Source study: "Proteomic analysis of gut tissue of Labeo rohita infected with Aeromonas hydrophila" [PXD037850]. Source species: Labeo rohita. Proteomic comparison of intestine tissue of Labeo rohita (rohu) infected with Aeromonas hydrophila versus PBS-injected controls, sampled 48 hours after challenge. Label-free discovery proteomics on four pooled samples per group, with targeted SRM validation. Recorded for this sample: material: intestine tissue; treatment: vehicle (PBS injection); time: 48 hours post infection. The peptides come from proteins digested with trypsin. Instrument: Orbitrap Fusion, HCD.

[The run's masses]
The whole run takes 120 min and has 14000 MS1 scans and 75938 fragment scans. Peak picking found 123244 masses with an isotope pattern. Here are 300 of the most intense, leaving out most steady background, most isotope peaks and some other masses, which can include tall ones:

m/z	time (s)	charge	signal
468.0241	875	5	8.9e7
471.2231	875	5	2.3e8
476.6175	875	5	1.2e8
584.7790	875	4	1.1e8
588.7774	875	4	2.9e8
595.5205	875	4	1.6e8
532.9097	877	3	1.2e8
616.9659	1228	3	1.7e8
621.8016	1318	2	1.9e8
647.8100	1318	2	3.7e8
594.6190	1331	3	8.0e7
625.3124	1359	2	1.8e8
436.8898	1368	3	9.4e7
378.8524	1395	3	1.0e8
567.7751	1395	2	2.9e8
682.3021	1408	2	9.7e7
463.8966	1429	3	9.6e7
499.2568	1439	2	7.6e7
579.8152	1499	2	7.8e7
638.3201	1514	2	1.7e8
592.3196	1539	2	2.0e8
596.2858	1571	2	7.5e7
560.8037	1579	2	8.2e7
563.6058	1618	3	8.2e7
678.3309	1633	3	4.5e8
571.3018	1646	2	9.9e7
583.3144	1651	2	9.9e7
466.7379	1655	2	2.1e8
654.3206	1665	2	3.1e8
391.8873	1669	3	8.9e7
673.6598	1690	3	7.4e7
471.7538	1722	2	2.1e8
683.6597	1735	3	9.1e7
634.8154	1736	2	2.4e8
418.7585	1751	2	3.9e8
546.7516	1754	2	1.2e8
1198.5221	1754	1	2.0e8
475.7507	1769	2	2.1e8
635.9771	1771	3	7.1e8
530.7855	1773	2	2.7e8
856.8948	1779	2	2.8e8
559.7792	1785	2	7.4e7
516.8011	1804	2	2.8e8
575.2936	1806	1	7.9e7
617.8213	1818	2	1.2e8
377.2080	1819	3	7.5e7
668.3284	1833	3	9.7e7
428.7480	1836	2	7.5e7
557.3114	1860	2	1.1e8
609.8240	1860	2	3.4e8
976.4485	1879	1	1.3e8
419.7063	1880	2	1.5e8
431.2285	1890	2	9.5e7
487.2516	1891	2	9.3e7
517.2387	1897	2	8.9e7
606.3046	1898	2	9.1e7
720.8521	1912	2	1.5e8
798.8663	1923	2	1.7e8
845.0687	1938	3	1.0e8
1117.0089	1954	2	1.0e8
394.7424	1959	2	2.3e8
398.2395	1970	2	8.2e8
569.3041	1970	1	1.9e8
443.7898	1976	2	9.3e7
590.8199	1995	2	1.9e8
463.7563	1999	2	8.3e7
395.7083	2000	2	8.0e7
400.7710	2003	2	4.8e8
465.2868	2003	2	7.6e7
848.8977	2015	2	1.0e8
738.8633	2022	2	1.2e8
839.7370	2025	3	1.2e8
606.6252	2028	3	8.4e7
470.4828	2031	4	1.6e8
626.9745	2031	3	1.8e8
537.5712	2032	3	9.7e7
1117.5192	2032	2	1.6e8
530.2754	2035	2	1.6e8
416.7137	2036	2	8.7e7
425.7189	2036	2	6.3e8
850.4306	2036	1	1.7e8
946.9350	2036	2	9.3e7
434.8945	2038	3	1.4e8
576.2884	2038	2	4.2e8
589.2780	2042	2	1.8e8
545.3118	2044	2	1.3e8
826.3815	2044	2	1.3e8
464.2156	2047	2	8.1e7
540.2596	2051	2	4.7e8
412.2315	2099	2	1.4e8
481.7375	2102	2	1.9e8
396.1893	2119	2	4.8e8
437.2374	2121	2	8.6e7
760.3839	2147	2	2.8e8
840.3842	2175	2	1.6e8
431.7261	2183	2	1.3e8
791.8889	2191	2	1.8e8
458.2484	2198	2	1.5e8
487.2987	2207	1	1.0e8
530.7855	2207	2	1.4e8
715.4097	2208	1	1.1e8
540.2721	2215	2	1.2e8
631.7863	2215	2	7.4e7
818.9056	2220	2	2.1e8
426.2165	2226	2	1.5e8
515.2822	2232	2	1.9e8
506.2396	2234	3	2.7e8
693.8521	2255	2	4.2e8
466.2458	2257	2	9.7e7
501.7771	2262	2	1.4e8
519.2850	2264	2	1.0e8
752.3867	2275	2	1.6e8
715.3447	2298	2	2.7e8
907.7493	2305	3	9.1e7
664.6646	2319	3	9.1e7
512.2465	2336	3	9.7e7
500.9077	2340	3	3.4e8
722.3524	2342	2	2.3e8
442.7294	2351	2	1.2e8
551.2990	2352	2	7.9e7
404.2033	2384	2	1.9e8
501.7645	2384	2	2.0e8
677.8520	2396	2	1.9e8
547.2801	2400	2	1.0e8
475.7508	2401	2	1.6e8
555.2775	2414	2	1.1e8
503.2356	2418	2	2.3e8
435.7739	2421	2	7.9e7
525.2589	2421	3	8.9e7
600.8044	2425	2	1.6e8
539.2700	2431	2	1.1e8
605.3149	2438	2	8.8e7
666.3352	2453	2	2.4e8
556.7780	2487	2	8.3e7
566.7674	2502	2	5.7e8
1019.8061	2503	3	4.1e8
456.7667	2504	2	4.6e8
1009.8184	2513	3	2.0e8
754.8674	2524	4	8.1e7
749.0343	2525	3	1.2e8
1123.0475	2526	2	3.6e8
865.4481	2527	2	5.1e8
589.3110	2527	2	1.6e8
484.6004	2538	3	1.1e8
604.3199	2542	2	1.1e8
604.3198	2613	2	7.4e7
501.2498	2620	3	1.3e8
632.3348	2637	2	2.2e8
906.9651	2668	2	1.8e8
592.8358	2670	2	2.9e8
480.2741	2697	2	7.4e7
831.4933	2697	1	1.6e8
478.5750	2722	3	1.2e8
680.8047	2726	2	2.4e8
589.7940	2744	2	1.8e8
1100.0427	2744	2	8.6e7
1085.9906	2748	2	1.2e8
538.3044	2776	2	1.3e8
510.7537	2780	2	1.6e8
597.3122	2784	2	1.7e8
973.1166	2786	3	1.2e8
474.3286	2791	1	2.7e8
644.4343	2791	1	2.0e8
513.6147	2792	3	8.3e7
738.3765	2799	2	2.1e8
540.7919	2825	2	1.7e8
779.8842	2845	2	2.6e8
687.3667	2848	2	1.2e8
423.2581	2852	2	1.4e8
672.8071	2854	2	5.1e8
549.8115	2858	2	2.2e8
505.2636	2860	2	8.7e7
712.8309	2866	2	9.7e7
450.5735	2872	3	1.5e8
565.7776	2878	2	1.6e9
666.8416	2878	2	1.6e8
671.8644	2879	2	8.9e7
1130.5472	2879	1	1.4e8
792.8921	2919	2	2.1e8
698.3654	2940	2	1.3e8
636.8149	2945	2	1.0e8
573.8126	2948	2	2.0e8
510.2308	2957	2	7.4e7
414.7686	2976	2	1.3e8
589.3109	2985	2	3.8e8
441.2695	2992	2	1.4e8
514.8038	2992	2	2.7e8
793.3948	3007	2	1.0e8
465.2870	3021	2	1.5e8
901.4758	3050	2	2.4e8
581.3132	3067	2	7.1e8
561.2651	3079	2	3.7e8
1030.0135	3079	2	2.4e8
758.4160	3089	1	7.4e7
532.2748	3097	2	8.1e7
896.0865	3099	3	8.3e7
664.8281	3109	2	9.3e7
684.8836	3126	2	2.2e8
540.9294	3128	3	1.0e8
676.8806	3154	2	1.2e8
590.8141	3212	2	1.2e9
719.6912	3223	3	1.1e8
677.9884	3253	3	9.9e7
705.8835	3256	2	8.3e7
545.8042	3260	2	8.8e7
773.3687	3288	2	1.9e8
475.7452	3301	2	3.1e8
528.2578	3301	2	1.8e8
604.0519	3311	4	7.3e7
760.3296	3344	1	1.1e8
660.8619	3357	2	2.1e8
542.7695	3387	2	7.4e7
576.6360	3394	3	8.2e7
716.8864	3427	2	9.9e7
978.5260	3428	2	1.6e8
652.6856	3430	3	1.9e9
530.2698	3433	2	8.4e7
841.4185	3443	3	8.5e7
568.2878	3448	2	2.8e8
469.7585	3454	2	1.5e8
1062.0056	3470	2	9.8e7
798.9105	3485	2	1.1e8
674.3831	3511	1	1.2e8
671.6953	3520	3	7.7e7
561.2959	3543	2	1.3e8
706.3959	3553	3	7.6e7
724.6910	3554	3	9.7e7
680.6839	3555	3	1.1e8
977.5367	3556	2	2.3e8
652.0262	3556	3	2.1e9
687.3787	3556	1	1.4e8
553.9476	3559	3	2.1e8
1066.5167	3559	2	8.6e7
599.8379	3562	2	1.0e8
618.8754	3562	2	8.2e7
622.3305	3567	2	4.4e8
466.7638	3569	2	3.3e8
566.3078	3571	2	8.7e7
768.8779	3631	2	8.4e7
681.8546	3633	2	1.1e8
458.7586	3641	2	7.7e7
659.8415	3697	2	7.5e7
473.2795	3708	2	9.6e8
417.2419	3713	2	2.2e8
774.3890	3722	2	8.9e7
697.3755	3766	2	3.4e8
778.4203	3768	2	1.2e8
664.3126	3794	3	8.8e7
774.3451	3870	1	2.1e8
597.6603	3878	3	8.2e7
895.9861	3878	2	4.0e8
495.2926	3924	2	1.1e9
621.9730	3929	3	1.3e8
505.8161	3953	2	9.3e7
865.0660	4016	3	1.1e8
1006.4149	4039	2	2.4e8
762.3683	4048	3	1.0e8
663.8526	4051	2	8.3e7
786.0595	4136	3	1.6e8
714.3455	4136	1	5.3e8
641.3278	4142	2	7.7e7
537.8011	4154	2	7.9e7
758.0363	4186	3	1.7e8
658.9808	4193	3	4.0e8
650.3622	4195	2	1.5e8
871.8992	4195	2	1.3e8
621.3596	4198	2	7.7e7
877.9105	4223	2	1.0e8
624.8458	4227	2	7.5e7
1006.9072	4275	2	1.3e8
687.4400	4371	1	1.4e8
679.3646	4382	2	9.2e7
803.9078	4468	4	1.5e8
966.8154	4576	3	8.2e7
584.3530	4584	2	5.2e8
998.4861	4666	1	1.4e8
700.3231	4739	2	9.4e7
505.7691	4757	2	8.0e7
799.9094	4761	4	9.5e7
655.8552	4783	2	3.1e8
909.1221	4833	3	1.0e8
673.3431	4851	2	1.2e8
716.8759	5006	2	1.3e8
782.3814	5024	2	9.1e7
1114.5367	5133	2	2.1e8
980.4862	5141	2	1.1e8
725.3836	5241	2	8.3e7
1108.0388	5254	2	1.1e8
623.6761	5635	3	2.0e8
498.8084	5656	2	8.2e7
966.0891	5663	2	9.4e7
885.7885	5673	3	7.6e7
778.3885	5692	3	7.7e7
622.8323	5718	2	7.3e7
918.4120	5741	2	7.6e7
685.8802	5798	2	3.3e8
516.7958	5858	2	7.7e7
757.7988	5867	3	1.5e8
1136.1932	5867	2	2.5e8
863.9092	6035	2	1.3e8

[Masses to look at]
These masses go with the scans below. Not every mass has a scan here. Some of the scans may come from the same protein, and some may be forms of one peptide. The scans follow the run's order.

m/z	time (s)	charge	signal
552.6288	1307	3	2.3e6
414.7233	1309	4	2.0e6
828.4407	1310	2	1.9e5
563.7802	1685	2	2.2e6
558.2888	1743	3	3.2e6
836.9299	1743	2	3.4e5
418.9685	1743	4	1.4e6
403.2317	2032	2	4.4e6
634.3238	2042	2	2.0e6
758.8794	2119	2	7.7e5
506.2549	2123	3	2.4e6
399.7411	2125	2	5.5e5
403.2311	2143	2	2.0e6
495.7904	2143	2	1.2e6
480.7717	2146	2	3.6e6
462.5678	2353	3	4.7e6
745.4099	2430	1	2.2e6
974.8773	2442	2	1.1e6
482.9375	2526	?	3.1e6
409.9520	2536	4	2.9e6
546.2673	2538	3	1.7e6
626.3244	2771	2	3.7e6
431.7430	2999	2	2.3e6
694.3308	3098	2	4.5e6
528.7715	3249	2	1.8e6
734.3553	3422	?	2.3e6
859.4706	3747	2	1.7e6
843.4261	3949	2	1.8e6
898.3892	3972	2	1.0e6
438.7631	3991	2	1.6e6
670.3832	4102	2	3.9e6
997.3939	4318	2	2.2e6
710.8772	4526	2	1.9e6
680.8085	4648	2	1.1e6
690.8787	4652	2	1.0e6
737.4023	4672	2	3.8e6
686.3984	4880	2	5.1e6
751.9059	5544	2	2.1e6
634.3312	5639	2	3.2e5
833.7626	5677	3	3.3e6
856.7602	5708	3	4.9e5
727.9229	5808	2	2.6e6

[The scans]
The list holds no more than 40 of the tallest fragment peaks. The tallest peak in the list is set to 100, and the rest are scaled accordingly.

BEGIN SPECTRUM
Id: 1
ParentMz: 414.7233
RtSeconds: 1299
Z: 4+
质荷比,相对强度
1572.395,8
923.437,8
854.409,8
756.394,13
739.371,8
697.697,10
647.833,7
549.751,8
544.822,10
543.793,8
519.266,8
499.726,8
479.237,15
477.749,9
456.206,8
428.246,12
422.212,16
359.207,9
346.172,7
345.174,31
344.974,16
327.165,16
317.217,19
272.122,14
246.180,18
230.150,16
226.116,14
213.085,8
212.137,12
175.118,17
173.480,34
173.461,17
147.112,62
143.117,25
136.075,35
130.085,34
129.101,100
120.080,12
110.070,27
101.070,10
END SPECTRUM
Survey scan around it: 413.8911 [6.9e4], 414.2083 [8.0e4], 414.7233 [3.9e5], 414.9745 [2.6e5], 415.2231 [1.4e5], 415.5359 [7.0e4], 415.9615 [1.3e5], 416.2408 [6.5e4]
Ranked matches:
* TKDPQLRDEQQAVK (prob. 0.99)
Fragment matches:
101.070	imm Q
129.101	y1-H2O
130.085	y1-NH3
147.112	y1
212.137	b2-H2O
230.150	b2
246.180	y2
317.217	y3
327.165	b3-H2O
345.174	b3
428.246	y4-NH3
477.749	b8^2+
543.793	y9^2+
647.833	y11-NH3^2+
739.371	int. PQLRDE

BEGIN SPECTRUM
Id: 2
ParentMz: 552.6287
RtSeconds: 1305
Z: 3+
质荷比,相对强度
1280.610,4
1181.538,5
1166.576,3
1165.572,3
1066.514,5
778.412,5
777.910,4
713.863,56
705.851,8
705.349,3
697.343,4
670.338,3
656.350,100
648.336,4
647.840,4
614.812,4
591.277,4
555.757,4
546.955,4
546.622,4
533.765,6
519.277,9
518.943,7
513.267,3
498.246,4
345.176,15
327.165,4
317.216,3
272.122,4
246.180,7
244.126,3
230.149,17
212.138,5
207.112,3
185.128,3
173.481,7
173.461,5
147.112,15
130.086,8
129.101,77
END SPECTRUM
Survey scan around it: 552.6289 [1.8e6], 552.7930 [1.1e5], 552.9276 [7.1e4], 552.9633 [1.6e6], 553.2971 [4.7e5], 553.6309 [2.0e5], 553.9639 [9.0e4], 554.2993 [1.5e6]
Same neutral mass as scan 1, at another charge and at about the same time. The peaks in common include scan 1's b2, b3, y1, y2 and y3.
Ranked matches:
* TKDPQLRDEQQAVK (prob. 0.90)
Fragment matches:
129.101	y1-H2O
130.086	y1-NH3
147.112	y1
212.138	b2-H2O
230.149	b2
244.126	int. KD
246.180	y2
317.216	y3
327.165	b3-H2O
345.176	b3
518.943	y13^3+
519.277	y13^3+ 13C
533.765	b9-NH3^2+
546.622	p-H2O^3+
546.955	p-NH3^3+
647.840	y11-NH3^2+
648.336	y11-NH3^2+ 13C
656.350	y11^2+
697.343	b12-NH3^2+
705.349	y12-NH3^2+
705.851	b12^2+
713.863	y12^2+
777.910	y13^2+
778.412	y13^2+ 13C
1066.514	b9-NH3

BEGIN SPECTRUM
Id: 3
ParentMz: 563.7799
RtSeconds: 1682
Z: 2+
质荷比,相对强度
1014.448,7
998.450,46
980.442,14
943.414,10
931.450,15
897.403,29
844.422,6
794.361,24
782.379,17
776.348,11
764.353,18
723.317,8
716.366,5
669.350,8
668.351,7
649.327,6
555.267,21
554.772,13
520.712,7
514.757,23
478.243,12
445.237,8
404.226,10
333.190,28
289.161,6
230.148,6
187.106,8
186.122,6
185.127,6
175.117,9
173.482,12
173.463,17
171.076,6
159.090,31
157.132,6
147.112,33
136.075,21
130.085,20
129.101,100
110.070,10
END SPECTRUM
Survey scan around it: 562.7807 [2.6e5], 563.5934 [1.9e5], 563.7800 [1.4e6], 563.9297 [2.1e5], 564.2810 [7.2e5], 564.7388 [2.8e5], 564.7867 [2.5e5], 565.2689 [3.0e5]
Ranked matches:
* KTDGSYAAWK (prob. 0.99)
Fragment matches:
129.101	y1-H2O
130.085	y1-NH3
136.075	imm Y
147.112	y1
159.090	imm W
230.148	b2
333.190	y2
404.226	y3
554.772	p-H2O^2+
555.267	p-NH3^2+
776.348	b8-H2O
782.379	y7
794.361	b8
897.403	y8
980.442	b9
998.450	y9

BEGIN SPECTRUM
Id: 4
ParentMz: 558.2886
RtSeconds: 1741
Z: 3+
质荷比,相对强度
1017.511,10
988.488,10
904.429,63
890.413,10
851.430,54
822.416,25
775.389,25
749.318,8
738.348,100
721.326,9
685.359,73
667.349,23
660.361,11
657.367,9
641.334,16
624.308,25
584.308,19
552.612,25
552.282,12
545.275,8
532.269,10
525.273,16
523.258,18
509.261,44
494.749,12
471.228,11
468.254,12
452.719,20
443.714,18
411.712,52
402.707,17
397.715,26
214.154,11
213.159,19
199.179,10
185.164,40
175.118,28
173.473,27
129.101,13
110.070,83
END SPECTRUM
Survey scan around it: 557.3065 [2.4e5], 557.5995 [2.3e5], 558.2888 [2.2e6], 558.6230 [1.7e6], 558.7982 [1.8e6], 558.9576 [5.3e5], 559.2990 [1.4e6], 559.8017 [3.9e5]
Ranked matches:
* RNEAITHINTGYQR (prob. 0.99)
Fragment matches:
110.070	imm H
175.118	y1
402.707	b7-H2O^2+
411.712	b7^2+
468.254	b8^2+
471.228	b4
494.749	y8^2+
523.258	y4
525.273	b9^2+
545.275	y9^2+
552.282	p-H2O^3+
552.612	p-NH3^3+
584.308	b5
624.308	y5
657.367	a6
667.349	b6-H2O
685.359	b6
721.326	y6-NH3
738.348	y6
822.416	b7
851.430	y7
988.488	y8

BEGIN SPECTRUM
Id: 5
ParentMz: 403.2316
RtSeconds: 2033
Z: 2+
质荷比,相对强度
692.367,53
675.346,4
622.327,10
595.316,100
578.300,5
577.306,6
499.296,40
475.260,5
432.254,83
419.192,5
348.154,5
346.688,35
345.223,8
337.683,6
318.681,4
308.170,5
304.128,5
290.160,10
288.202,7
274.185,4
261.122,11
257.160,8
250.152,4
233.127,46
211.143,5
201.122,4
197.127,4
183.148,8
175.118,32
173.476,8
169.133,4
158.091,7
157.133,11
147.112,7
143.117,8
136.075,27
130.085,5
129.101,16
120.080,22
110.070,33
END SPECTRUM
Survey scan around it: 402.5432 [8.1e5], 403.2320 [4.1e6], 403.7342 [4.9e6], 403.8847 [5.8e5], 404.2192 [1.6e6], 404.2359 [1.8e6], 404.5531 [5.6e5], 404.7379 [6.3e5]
Ranked matches:
* IPYSAVR (prob. 0.50)
* LPYSAVR (prob. 0.50)
I/L variants: identical fragment masses.
Fragment matches, assuming the first:
136.075	imm Y
158.091	y1-NH3
175.118	y1
183.148	a2
211.143	b2
233.127	int. PY-CO
257.160	y2-NH3
261.122	int. PY
274.185	y2
337.683	y6-H2O^2+
345.223	y3
346.688	y6^2+
348.154	int. PYS
419.192	int. PYSA
432.254	y4
577.306	y5-H2O
595.316	y5
675.346	y6-NH3
692.367	y6

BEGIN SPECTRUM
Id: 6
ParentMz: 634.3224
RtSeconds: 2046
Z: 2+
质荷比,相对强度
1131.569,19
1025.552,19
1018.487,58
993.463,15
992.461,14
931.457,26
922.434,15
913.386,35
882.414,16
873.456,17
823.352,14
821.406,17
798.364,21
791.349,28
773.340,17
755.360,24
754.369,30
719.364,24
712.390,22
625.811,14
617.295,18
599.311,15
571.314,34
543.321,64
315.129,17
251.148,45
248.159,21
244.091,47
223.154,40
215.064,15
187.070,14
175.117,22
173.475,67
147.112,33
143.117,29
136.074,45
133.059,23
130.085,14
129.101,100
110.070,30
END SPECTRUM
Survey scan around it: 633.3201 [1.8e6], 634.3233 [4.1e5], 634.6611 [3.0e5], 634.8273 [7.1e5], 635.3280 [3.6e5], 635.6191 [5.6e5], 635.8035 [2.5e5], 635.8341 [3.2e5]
Ranked matches:
* VVTM[Oxidation]FSNTPQK (prob. 0.90)
Fragment matches:
129.101	y1-H2O
130.085	y1-NH3
147.112	y1
625.811	p-NH3^2+
821.406	y7
993.463	b9

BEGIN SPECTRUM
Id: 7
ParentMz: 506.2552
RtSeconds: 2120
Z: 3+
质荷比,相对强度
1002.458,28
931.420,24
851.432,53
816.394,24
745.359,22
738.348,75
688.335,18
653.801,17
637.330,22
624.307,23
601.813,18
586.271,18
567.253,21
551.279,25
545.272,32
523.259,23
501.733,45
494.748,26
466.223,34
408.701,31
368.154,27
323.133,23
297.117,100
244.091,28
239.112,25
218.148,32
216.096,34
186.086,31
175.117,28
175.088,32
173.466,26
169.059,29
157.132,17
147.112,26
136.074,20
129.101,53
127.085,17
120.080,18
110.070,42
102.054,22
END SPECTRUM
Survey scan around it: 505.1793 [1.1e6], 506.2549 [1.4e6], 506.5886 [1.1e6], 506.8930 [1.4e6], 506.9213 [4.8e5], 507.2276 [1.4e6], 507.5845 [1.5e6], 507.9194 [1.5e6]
Relative to scan 4, this peptide measures about 156.10 Da lighter. The peaks in common include scan 4's y1, y4, y5, y6, y7, y8^2+ and y9^2+.
Ranked matches:
* NEAITHINTGYQR (prob. 0.99)
Fragment matches:
102.054	imm E
110.070	imm H
136.074	imm Y
175.117	y1
216.096	a2
239.112	int. TH
244.091	b2
297.117	b3-H2O
494.748	y8^2+
523.259	y4
545.272	y9^2+
601.813	y10^2+
624.307	y5
637.330	y11^2+
738.348	y6
851.432	y7

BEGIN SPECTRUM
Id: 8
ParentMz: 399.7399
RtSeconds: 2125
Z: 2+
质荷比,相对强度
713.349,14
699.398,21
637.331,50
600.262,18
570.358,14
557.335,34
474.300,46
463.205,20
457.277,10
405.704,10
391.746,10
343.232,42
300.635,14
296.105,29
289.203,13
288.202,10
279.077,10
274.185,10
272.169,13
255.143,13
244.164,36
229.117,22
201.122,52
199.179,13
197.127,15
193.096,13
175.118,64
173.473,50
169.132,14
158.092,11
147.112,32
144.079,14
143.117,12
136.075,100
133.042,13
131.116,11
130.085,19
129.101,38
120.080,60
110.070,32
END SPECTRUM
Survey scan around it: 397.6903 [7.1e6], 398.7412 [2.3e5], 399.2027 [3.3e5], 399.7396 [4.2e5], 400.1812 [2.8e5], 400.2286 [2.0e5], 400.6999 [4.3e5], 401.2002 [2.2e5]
Ranked matches:
* VELNPVK (prob. 0.85)
Fragment matches:
129.101	y1-H2O
130.085	y1-NH3
147.112	y1
201.122	a2
229.117	b2
343.232	y3
457.277	y4
570.358	y5
699.398	y6

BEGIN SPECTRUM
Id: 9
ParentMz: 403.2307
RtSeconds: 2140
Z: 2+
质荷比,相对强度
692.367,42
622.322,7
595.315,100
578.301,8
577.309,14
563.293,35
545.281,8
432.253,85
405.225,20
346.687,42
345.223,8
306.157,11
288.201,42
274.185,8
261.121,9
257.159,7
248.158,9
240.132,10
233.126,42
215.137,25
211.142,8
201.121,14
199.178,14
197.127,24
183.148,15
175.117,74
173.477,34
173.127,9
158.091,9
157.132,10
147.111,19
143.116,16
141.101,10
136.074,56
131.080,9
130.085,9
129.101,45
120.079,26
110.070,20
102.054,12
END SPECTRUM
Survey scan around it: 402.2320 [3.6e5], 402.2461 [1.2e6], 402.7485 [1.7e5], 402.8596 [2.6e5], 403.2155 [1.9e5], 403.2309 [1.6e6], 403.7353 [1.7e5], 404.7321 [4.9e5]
Ranked matches:
* IPYSAVR (prob. 0.50)
* LPYSAVR (prob. 0.50)
I/L variants: identical fragment masses.
Fragment matches, assuming the first:
136.074	imm Y
158.091	y1-NH3
175.117	y1
183.148	a2
211.142	b2
233.126	int. PY-CO
257.159	y2-NH3
261.121	int. PY
274.185	y2
345.223	y3
346.687	y6^2+
432.253	y4
577.309	y5-H2O
595.315	y5
692.367	y6

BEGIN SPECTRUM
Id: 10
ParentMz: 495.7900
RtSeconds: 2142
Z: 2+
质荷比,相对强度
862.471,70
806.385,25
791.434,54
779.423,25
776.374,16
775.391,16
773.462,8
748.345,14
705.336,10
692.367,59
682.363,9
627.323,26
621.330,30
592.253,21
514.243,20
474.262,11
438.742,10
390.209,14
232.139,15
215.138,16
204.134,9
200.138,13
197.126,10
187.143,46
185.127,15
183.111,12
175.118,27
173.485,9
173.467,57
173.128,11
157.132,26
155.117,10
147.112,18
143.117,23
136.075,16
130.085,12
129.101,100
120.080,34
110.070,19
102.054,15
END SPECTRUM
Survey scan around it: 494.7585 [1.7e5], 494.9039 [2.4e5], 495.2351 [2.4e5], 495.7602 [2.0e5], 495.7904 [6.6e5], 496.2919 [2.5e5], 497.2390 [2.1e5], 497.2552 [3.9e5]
Ranked matches:
* KAVAFLEGR (prob. 0.99)
Fragment matches:
102.054	imm E
120.080	imm F
175.118	y1
183.111	b2-NH3
200.138	b2
232.139	y2
474.262	y4
621.330	y5
692.367	y6
791.434	y7
862.471	y8

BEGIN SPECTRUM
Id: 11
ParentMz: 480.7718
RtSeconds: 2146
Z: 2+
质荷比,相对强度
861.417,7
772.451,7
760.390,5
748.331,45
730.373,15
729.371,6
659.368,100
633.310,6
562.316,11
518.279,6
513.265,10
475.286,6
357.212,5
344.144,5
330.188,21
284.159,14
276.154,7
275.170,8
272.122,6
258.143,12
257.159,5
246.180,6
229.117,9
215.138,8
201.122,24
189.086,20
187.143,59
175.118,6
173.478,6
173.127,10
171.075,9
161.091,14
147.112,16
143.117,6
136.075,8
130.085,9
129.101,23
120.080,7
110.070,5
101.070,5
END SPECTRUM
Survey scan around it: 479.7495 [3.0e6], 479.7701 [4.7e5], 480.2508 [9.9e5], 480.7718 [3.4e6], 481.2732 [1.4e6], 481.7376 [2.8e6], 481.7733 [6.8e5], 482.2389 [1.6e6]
Ranked matches:
* TSIPSSLQK (prob. 0.99)
Fragment matches:
101.070	imm Q
129.101	y1-H2O
130.085	y1-NH3
147.112	y1
161.091	a2
171.075	b2-H2O
173.127	int. SI-CO
189.086	b2
201.122	int. SI
257.159	y2-H2O
258.143	y2-NH3
272.122	int. PSS
275.170	y2
284.159	b3-H2O
330.188	y6^2+
475.286	y4
513.265	int. PSSLQ
562.316	y5
659.368	y6
772.451	y7

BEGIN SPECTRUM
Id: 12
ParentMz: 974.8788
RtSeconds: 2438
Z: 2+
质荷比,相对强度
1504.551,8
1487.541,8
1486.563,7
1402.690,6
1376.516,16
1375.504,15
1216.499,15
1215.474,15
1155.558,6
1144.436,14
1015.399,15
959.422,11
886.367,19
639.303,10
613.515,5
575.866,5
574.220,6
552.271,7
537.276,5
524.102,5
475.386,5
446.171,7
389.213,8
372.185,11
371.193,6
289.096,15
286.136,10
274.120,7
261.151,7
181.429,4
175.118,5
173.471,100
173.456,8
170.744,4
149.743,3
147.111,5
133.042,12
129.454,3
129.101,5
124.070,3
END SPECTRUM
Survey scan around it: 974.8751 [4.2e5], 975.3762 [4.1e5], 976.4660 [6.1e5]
Ranked matches:
* GDLC[Carbamidomethyl]QC[Carbamidomethyl]AEESC[Carbamidomethyl]SYQNK (prob. 0.99)
Fragment matches:
129.101	y1-H2O
133.042	imm C(cam)
147.111	y1
261.151	y2
286.136	b3
372.185	y3-NH3
389.213	y3
446.171	b4
552.271	y4
574.220	b5
639.303	y5
886.367	y7
1015.399	y8
1144.436	y9
1215.474	y10
1375.504	y11
1376.516	y11 13C
1486.563	y12-NH3

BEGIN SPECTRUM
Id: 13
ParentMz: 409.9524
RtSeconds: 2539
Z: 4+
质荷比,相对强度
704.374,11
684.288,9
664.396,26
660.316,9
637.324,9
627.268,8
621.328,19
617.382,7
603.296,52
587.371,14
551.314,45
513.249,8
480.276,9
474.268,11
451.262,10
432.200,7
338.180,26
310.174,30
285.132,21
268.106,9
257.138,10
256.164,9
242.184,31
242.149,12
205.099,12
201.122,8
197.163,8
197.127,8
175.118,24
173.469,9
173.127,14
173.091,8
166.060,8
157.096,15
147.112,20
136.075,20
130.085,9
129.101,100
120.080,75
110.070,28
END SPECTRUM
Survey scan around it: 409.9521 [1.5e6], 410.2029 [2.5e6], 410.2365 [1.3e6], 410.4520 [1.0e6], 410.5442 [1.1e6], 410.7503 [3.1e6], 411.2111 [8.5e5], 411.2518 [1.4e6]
Ranked matches:
* FFHPEREDGALYR (prob. 0.90)
Fragment matches:
110.070	imm H
120.080	imm F
136.075	imm Y
175.118	y1
242.149	int. GAL
338.180	y2
432.200	b3
451.262	y3
603.296	y10^2+
627.268	int. PERED
684.288	int. PEREDG

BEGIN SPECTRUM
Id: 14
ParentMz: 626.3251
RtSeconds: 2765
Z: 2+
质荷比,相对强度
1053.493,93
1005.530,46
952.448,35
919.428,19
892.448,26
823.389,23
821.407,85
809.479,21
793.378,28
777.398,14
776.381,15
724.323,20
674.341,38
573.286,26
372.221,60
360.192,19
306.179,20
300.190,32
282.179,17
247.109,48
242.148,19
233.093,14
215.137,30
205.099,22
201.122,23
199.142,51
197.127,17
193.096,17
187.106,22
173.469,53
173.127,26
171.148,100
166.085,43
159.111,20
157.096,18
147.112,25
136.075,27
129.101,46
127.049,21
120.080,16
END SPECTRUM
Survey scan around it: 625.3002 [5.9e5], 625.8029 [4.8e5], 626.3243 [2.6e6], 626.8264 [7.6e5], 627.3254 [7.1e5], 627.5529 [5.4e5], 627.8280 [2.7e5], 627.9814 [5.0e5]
Ranked matches:
* VVTMFSNTPQK (prob. 0.99)
Fragment matches:
120.080	imm F
129.101	y1-H2O
147.112	y1
171.148	a2
173.127	int. VT-CO
199.142	b2
201.122	int. VT
205.099	int. TM-CO
233.093	int. TM
282.179	b3-H2O
300.190	b3
372.221	y3
674.341	y6
821.407	y7
952.448	y8
1053.493	y9

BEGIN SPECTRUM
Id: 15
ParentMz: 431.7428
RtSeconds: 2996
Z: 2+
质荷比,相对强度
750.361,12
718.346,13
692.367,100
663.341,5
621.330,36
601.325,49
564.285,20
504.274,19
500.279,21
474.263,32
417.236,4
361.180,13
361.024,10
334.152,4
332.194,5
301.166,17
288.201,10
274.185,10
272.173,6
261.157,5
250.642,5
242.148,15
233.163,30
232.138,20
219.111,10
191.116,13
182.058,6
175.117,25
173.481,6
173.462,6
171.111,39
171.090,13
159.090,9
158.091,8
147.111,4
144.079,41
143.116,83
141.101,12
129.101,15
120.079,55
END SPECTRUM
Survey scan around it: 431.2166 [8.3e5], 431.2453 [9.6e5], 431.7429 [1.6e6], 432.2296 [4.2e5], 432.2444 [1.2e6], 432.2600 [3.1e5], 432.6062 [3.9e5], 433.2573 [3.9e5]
Against scan 10, the neutral mass is about 128.09 Da lighter. Recurring here: that scan's y1, y2, y4, y5 and y6.
Ranked matches:
* AVAFLEGR (prob. 0.99)
Fragment matches:
120.079	imm F
143.116	a2
158.091	y1-NH3
171.111	b2
175.117	y1
191.116	int. AF-CO
219.111	int. AF
232.138	y2
233.163	int. FL-CO
242.148	b3
261.157	int. FL
332.194	int. AFL
361.180	y3
474.263	y4
621.330	y5
692.367	y6

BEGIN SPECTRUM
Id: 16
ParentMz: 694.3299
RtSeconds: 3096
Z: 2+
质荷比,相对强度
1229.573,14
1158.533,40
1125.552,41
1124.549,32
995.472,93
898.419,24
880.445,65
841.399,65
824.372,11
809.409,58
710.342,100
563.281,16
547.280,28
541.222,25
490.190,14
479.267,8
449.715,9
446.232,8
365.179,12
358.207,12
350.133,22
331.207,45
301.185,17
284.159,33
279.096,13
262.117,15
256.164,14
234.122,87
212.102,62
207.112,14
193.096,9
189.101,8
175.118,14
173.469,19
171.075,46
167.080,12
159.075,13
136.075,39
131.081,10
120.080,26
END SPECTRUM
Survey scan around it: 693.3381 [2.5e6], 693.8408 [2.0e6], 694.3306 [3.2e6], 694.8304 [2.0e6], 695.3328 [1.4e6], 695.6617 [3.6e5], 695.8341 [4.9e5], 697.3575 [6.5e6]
Ranked matches:
* ASAYDAVYTDGVR (prob. 0.99)
Fragment matches:
131.081	a2
136.075	imm Y
159.075	b2
175.118	y1
212.102	b3-H2O
279.096	int. YD
331.207	y3
350.133	int. AYD
446.232	y4
490.190	b5-H2O
547.280	y5
710.342	y6
809.409	y7
880.445	y8
995.472	y9
1158.533	y10
1229.573	y11

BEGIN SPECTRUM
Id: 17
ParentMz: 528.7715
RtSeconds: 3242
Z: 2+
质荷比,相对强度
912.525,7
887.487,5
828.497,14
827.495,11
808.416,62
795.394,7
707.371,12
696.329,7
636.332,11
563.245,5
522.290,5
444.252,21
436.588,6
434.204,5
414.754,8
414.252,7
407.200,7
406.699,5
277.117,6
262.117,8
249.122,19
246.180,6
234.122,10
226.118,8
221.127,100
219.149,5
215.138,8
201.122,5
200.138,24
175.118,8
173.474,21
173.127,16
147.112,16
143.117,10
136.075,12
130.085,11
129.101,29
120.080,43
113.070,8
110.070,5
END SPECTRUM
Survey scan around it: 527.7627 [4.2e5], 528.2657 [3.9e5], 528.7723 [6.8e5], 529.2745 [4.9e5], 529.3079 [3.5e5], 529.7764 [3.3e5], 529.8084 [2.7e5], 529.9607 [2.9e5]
Ranked matches:
* TFTANFEVK (prob. 0.99)
Fragment matches:
120.080	imm F
129.101	y1-H2O
130.085	y1-NH3
147.112	y1
221.127	a2
234.122	int. NF-CO
246.180	y2
249.122	b2
262.117	int. NF
277.117	int. FE
434.204	int. FTAN
522.290	y4
636.332	y5
707.371	y6
808.416	y7

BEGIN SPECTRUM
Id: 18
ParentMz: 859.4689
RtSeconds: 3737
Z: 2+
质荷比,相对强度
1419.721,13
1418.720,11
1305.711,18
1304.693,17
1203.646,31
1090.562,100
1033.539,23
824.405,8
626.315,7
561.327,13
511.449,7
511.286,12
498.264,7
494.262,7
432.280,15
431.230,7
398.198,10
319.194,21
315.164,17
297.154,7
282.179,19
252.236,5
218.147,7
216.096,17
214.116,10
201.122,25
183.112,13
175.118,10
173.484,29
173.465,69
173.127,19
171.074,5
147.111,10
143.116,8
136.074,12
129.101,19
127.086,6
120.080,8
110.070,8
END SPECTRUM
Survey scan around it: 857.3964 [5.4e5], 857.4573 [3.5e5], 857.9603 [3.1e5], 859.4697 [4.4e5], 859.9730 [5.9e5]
Ranked matches:
* VTVNTLGGSNTLEITAK (prob. 0.99)
Fragment matches:
129.101	y1-H2O
147.111	y1
173.127	a2
183.112	b2-H2O
201.122	b2
214.116	int. VN
216.096	int. NT
218.147	y2
282.179	b3-H2O
297.154	int. TVN-H2O
315.164	int. TVN
319.194	y3
432.280	y4
561.327	y5
1033.539	y10
1090.562	y11
1203.646	y12
1304.693	y13
1418.720	y14
1419.721	y14 13C

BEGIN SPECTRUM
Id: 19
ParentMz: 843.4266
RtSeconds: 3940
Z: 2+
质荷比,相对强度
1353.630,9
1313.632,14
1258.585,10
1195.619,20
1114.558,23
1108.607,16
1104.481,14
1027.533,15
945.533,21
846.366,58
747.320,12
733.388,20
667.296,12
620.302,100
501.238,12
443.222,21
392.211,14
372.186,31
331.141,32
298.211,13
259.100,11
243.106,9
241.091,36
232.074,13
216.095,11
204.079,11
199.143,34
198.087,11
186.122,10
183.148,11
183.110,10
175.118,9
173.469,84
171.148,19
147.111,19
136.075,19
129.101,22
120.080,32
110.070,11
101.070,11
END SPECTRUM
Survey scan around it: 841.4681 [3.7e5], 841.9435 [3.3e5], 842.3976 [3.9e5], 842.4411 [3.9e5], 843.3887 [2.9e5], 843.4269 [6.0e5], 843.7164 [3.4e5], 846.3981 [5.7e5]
Ranked matches:
* GSSTSASYVIIPMTSGK (prob. 0.90)
Fragment matches:
129.101	y1-H2O
136.075	imm Y
147.111	y1
186.122	y2-H2O
392.211	y4
620.302	y6
733.388	y7
945.533	y9
1108.607	y10
1195.619	y11

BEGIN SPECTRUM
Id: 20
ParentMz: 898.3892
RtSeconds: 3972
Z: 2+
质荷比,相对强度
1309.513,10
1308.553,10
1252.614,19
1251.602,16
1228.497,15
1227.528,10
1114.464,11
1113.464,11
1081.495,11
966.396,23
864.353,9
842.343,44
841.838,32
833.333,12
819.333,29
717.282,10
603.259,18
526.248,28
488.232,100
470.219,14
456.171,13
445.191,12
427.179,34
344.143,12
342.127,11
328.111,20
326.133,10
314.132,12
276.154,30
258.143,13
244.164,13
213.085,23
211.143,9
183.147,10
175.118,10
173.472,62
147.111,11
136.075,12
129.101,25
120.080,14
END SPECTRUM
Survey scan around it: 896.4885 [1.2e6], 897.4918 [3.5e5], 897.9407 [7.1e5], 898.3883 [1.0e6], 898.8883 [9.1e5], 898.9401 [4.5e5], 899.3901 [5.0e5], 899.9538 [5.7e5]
Ranked matches:
* IPDDQNFFSEDPDEK (prob. 0.99)
Fragment matches:
120.080	imm F
129.101	y1-H2O
147.111	y1
183.147	a2
211.143	b2
213.085	int. PD
258.143	y2-H2O
276.154	y2
328.111	int. PDD
342.127	int. EDP
456.171	int. PDDQ
470.219	y4-H2O
488.232	y4
603.259	y5
717.282	int. PDDQNF
819.333	y7
833.333	y14-NH3^2+
841.838	y14^2+
842.343	y14^2+ 13C
966.396	y8
1113.464	y9
1114.464	y9 13C
1227.528	y10

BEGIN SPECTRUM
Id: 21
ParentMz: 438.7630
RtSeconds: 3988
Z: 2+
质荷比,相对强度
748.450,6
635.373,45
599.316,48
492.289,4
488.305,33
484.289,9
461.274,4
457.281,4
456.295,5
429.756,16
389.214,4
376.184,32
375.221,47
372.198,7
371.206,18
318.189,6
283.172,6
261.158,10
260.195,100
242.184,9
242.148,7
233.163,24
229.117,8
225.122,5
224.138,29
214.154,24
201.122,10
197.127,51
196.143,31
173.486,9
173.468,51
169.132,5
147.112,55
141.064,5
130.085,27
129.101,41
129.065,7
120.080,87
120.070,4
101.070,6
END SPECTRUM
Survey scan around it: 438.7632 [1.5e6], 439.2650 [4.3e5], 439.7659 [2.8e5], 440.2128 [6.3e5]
Ranked matches:
* QLFIDLK (prob. 0.99)
Fragment matches:
101.070	a1
120.080	imm F
129.101	y1-H2O
130.085	y1-NH3
147.112	y1
201.122	int. ID-CO
214.154	a2
224.138	b2-H2O
225.122	b2-NH3
229.117	int. ID
233.163	int. LF-CO
242.148	b2
242.184	y2-H2O
260.195	y2
261.158	int. LF
318.189	y5^2+
371.206	b3-H2O
375.221	y3
376.184	int. FID
389.214	b3
429.756	p-H2O^2+
484.289	b4-H2O
488.305	y4
599.316	b5-H2O
635.373	y5
748.450	y6

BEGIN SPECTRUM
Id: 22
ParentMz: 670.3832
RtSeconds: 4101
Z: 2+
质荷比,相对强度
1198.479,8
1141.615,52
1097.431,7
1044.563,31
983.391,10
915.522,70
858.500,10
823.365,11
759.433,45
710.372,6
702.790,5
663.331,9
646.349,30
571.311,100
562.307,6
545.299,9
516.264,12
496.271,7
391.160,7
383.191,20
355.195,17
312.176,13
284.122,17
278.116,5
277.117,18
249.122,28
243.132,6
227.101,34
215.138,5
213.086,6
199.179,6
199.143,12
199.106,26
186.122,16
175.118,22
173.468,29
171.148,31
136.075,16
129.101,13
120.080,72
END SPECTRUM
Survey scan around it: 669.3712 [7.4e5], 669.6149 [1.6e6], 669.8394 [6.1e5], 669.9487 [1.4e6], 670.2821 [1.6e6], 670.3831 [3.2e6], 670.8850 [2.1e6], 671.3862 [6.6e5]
Ranked matches:
* VVPEGVLTQLER (prob. 0.99)
Fragment matches:
171.148	a2
175.118	y1
199.106	int. PE-CO
199.143	b2
215.138	int. LT
227.101	int. PE
243.132	int. LE
284.122	int. PEG
383.191	int. VPEG
496.271	int. PEGVL
545.299	y4
562.307	y10-H2O^2+
571.311	y10^2+
646.349	y5
759.433	y6
858.500	y7
915.522	y8
1044.563	y9
1141.615	y10

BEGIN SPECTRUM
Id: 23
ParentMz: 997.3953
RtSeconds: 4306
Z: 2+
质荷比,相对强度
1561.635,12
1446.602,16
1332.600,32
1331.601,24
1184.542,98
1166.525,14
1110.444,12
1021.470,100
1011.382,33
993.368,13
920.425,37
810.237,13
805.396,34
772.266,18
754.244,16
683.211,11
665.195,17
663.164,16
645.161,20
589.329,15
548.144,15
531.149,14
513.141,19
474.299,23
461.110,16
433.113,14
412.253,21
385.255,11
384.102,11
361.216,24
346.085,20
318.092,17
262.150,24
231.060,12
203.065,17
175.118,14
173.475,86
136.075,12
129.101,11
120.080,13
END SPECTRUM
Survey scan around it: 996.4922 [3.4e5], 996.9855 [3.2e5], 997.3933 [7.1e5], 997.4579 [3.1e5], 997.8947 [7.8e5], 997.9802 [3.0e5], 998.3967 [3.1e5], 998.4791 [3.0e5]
Ranked matches:
* SDDDDDFYTDSEDIVSR (prob. 0.99)
Fragment matches:
120.080	imm F
136.075	imm Y
175.118	y1
203.065	b2
231.060	int. DD
262.150	y2
318.092	b3
346.085	int. DDD
361.216	y3
433.113	b4
461.110	int. DDDD
474.299	y4
548.144	b5
589.329	y5
645.161	b6-H2O
663.164	b6
805.396	y7
810.237	b7
920.425	y8
1021.470	y9
1166.525	y10-H2O
1184.542	y10
1331.601	y11
1332.600	y11 13C
1561.635	y13

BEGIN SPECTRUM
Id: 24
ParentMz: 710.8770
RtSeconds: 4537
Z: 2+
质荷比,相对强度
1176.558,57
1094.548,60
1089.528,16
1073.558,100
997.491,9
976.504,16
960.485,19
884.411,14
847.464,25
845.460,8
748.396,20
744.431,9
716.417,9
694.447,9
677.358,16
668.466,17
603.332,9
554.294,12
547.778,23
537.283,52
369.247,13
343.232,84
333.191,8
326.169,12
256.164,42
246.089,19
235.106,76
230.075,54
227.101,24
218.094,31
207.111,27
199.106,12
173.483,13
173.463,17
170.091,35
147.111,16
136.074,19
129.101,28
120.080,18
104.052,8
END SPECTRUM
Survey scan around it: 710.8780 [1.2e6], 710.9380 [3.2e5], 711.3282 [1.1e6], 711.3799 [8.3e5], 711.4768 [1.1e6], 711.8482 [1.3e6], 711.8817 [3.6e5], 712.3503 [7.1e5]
Ranked matches:
* YAIPEVASSGIWK (prob. 0.99)
Fragment matches:
129.101	y1-H2O
136.074	imm Y
147.111	y1
207.111	a2
235.106	b2
326.169	int. PEV
333.191	y2
537.283	y10^2+
677.358	y6
748.396	y7
847.464	y8
976.504	y9
1073.558	y10
Likely interfering peptide: NMSEDELDDILK/2 at m/z 711.33, with b2 246.089, y5 603.332, y6 716.417, y7 845.460, y8 960.485, y9 1089.528, y10 1176.558

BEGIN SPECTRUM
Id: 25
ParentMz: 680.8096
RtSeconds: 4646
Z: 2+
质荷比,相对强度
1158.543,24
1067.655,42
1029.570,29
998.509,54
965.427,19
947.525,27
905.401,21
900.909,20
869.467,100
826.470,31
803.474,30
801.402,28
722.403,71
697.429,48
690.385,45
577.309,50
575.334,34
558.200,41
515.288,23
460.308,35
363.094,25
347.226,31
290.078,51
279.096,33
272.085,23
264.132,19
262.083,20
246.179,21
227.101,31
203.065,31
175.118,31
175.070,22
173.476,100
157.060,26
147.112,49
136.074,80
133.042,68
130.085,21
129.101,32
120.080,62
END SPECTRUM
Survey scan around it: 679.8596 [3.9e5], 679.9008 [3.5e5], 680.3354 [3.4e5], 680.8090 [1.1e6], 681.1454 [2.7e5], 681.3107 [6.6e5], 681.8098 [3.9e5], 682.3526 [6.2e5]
Ranked matches:
* SDC[Carbamidomethyl]EFFDLTVK (prob. 0.99)
Fragment matches:
120.080	imm F
129.101	y1-H2O
130.085	y1-NH3
133.042	imm C(cam)
147.112	y1
175.070	a2
203.065	b2
246.179	y2
347.226	y3
363.094	b3
460.308	y4
575.334	y5
722.403	y6
869.467	y7
998.509	y8
1158.543	y9

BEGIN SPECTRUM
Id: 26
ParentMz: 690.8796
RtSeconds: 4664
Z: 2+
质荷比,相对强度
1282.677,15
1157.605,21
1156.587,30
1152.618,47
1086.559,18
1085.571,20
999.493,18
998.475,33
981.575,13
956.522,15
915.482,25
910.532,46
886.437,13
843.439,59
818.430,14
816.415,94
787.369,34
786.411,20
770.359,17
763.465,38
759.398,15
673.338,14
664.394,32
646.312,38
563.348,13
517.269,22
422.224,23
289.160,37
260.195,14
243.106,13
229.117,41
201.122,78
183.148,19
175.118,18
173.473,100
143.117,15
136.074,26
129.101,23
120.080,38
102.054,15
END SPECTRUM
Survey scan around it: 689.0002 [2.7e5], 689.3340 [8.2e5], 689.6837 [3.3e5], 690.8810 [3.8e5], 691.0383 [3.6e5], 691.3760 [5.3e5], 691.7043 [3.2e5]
Ranked matches:
* VEGNAFVTFGVIK (prob. 0.99)
Fragment matches:
102.054	imm E
120.080	imm F
129.101	y1-H2O
201.122	a2
229.117	b2
243.106	int. GNA
260.195	y2
563.348	y5
664.394	y6
763.465	y7
910.532	y8
981.575	y9
1152.618	y11
Likely interfering peptide: RPFTGNLGLEAVGIELDNR/3 at m/z 691.04, with y1 175.118, y2 289.160, y4 517.269, y5 646.312, b6 673.338, y6 759.398, y7 816.415, b8 843.439, y8 915.482, b9 956.522, b10 1085.571

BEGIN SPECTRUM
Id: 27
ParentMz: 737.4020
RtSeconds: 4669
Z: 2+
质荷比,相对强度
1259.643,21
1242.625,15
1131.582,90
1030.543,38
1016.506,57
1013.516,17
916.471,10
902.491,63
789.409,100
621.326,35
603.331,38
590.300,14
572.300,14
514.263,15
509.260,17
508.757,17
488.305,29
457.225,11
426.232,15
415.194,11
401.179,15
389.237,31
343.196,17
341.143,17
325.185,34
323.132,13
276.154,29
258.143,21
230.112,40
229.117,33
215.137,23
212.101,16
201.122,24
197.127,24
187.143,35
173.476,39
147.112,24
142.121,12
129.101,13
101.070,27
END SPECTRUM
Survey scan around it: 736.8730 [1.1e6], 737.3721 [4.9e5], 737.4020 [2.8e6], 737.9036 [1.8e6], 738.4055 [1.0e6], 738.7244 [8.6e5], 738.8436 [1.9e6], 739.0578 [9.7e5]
Ranked matches:
* LTQTQIWDVIEK (prob. 0.99)
Fragment matches:
101.070	imm Q
129.101	y1-H2O
147.112	y1
187.143	a2
197.127	b2-H2O
212.101	int. TQ-H2O
215.137	b2
230.112	int. TQ
258.143	y2-H2O
276.154	y2
325.185	b3-H2O
343.196	b3
389.237	y3
401.179	int. WDV
415.194	int. IWD
426.232	b4-H2O
457.225	int. DVIE
488.305	y4
514.263	int. IWDV
572.300	b5
603.331	y5
621.326	y10-H2O^2+
789.409	y6
902.491	y7
1013.516	y8-NH3
1030.543	y8
1242.625	y10-NH3
1259.643	y10

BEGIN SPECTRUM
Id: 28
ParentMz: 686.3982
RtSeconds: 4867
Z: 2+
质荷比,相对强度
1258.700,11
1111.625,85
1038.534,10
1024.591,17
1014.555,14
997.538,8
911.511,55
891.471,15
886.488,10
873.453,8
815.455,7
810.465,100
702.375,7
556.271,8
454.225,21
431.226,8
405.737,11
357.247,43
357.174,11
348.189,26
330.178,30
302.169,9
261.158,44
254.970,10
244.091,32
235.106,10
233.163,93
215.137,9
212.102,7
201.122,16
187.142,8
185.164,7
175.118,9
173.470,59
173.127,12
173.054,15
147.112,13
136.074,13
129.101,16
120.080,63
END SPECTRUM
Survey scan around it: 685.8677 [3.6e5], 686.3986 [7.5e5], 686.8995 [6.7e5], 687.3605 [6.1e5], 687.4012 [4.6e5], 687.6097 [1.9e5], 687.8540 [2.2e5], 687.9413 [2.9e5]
Ranked matches:
* IFSLTPNLEPLK (prob. 0.99)
Fragment matches:
120.080	imm F
129.101	y1-H2O
147.112	y1
173.127	int. SL-CO
187.142	int. LT-CO
201.122	int. SL
212.102	int. PN
215.137	int. LT
233.163	a2
235.106	int. FS
261.158	b2
302.169	int. SLT
330.178	b3-H2O
348.189	b3
357.174	int. NLE
357.247	y3
405.737	y7^2+
454.225	int. PNLE
810.465	y7
886.488	b8
911.511	y8
997.538	b9-H2O
1024.591	y9
1111.625	y10
1258.700	y11

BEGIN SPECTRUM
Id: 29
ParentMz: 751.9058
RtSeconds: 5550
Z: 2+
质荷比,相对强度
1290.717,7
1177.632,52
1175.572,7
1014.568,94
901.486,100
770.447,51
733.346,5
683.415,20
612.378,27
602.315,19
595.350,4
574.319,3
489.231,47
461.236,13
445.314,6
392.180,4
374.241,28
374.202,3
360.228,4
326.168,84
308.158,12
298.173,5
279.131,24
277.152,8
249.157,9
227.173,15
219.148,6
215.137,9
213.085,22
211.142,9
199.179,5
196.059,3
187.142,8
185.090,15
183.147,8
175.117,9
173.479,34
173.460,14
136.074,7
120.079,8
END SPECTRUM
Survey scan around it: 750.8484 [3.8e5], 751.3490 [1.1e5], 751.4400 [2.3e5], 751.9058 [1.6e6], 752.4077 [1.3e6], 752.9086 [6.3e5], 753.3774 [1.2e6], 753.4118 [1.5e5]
Ranked matches:
* DPLYIMSAPNLLR (prob. 0.99)
Fragment matches:
136.074	imm Y
175.117	y1
183.147	int. PL-CO
185.090	a2
199.179	int. LL-CO
211.142	int. PL
213.085	b2
227.173	int. LL
249.157	int. LY-CO
277.152	int. LY
298.173	a3
308.158	b3-H2O
326.168	b3
374.202	int. PLY
461.236	a4
489.231	b4
574.319	a5
595.350	y5-NH3
602.315	b5
612.378	y5
683.415	y6
770.447	y7
901.486	y8
1014.568	y9
1177.632	y10
1290.717	y11

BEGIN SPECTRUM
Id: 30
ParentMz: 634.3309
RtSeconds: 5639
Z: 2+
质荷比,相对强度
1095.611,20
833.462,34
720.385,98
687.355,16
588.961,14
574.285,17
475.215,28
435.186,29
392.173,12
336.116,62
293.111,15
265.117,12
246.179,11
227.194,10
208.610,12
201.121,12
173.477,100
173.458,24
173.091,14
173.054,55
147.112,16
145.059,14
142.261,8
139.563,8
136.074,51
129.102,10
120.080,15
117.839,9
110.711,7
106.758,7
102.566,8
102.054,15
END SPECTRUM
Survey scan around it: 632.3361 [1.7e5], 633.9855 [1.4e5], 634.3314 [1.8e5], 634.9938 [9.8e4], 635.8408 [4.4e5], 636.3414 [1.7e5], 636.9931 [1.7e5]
Ranked matches:
* [Carbamyl]-EYVLPTFEVK (prob. 0.90)
Fragment matches:
102.054	imm E
120.080	imm F
129.102	y1-H2O
136.074	imm Y
145.059	a1
147.112	y1
173.054	b1
246.179	y2
336.116	b2
435.186	b3
475.215	int. PTFE
574.285	int. PTFEV
720.385	y6
833.462	y7
1095.611	y9

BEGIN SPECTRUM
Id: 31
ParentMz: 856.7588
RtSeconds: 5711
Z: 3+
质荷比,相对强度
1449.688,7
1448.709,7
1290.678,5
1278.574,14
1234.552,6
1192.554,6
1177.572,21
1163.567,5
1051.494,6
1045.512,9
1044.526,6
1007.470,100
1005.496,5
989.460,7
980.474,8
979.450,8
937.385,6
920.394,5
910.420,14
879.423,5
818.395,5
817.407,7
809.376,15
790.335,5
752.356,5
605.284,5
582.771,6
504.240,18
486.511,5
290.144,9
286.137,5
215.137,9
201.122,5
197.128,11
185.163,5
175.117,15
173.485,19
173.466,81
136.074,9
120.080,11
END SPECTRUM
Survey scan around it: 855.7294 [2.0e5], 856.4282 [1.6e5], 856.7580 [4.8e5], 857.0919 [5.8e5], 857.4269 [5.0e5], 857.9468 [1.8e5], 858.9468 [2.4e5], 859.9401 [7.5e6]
Ranked matches:
* SDKSDATMTILDIGIPTGFTVDDR (prob. 0.99)
Fragment matches:
120.080	imm F
175.117	y1
197.128	int. TI-H2O
201.122	int. TV
215.137	int. TI
286.137	int. DIG
290.144	y2
504.240	y4
605.284	y5
752.356	y6
809.376	y7
910.420	y8
937.385	b9
989.460	y9-H2O
1007.470	y9
1163.567	b11
1177.572	y11
1278.574	b12
1290.678	y12
1448.709	b14

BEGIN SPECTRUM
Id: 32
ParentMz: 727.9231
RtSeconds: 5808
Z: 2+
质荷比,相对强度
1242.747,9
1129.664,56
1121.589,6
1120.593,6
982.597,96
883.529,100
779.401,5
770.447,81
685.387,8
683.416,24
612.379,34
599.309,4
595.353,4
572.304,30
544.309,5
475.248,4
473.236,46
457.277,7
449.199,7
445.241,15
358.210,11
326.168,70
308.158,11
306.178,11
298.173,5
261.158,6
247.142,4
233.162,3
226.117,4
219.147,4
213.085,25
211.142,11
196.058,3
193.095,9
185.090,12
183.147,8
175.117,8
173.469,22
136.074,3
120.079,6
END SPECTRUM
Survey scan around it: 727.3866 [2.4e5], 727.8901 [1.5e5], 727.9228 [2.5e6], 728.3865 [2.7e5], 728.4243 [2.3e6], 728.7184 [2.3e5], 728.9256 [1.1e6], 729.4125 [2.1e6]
Ranked matches:
* DPLFVLSAPNLLR (prob. 0.99)
Fragment matches:
120.079	imm F
175.117	y1
183.147	int. PL-CO
185.090	a2
211.142	int. PL
213.085	b2
219.147	int. FV-CO
233.162	int. LF-CO
247.142	int. FV
261.158	int. LF
298.173	a3
308.158	b3-H2O
326.168	b3
358.210	int. PLF
445.241	a4
457.277	int. PLFV
473.236	b4
544.309	a5
572.304	b5
595.353	y5-NH3
612.379	y5
683.416	y6
685.387	b6
770.447	y7
883.529	y8
982.597	y9
1129.664	y10
1242.747	y11

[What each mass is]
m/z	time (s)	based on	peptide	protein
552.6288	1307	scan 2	TKDPQLRDEQQAVK	Complement C3-like protein (A0A498N260)
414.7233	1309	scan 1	TKDPQLRDEQQAVK	Complement C3-like protein (A0A498N260)
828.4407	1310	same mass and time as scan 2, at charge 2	TKDPQLRDEQQAVK	Complement C3-like protein (A0A498N260)
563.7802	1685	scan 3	KTDGSYAAWK	Complement C3-like protein (A0A498N260)
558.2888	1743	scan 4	RNEAITHINTGYQR	Complement C3-like protein (A0A498N260)
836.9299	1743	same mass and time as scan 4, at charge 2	RNEAITHINTGYQR	Complement C3-like protein (A0A498N260)
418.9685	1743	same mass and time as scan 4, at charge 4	RNEAITHINTGYQR	Complement C3-like protein (A0A498N260)
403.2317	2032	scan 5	IPYSAVR (I or L uncertain)	Complement C3-like protein (A0A498N260)
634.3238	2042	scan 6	VVTM[Oxidation]FSNTPQK	Complement C3-like protein (A0A498N260)
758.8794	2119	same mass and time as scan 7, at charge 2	NEAITHINTGYQR	Complement C3-like protein (A0A498N260)
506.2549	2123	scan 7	NEAITHINTGYQR	Complement C3-like protein (A0A498N260)
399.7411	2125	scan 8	VELNPVK	Complement C3-like protein (A0A498N260)
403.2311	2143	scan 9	IPYSAVR (I or L uncertain)	Complement C3-like protein (A0A498N260)
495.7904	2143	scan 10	KAVAFLEGR	Complement C3-like protein (A0A498N260)
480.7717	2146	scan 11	TSIPSSLQK	Complement C3-like protein (A0A498N260)
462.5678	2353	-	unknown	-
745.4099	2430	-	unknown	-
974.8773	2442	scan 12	GDLC[Carbamidomethyl]QC[Carbamidomethyl]AEESC[Carbamidomethyl]SYQNK	Complement C3-like protein (A0A498N260)
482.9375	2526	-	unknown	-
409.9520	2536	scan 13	FFHPEREDGALYR	Complement C3-like protein (A0A498N260)
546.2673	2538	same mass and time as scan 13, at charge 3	FFHPEREDGALYR	Complement C3-like protein (A0A498N260)
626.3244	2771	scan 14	VVTMFSNTPQK	Complement C3-like protein (A0A498N260)
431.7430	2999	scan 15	AVAFLEGR	Complement C3-like protein (A0A498N260)
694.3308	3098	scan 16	ASAYDAVYTDGVR	Complement C3-like protein (A0A498N260)
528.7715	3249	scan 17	TFTANFEVK	Complement C3-like protein (A0A498N260)
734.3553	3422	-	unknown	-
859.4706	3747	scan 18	VTVNTLGGSNTLEITAK	Complement C3-like protein (A0A498N260)
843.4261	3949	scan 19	GSSTSASYVIIPMTSGK	Complement C3-like protein (A0A498N260)
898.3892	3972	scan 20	IPDDQNFFSEDPDEK	Complement C3-like protein (A0A498N260)
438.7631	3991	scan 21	QLFIDLK	Complement C3-like protein (A0A498N260)
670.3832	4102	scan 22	VVPEGVLTQLER	Complement C3-like protein (A0A498N260)
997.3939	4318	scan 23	SDDDDDFYTDSEDIVSR	Complement C3-like protein (A0A498N260)
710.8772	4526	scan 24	YAIPEVASSGIWK	Complement C3-like protein (A0A498N260)
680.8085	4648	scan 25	SDC[Carbamidomethyl]EFFDLTVK	Complement C3-like protein (A0A498N260)
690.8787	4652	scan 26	VEGNAFVTFGVIK	Complement C3-like protein (A0A498N260)
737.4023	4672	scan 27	LTQTQIWDVIEK	Complement C3-like protein (A0A498N260)
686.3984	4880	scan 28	IFSLTPNLEPLK	Complement C3-like protein (A0A498N260)
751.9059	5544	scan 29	DPLYIMSAPNLLR	Complement C3-like protein (A0A498N260)
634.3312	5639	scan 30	[Carbamyl]-EYVLPTFEVK	Complement C3-like protein (A0A498N260)
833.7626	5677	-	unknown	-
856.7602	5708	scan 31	SDKSDATMTILDIGIPTGFTVDDR	Complement C3-like protein (A0A498N260)
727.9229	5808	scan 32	DPLFVLSAPNLLR	a variant or close relative of Complement C3-like protein (A0A498N260)

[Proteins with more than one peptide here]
- Scans 1, 2, 3, 4, 5, 6, 7, 8, 9, 10, 11, 12, 13, 14, 15, 16, 17, 18, 19, 20, 21, 22, 23, 24, 25, 26, 27, 28, 29, 30, 31 and 32: 29 peptides of Complement C3-like protein (ROHU_021249, A0A498N260) or of its close relatives.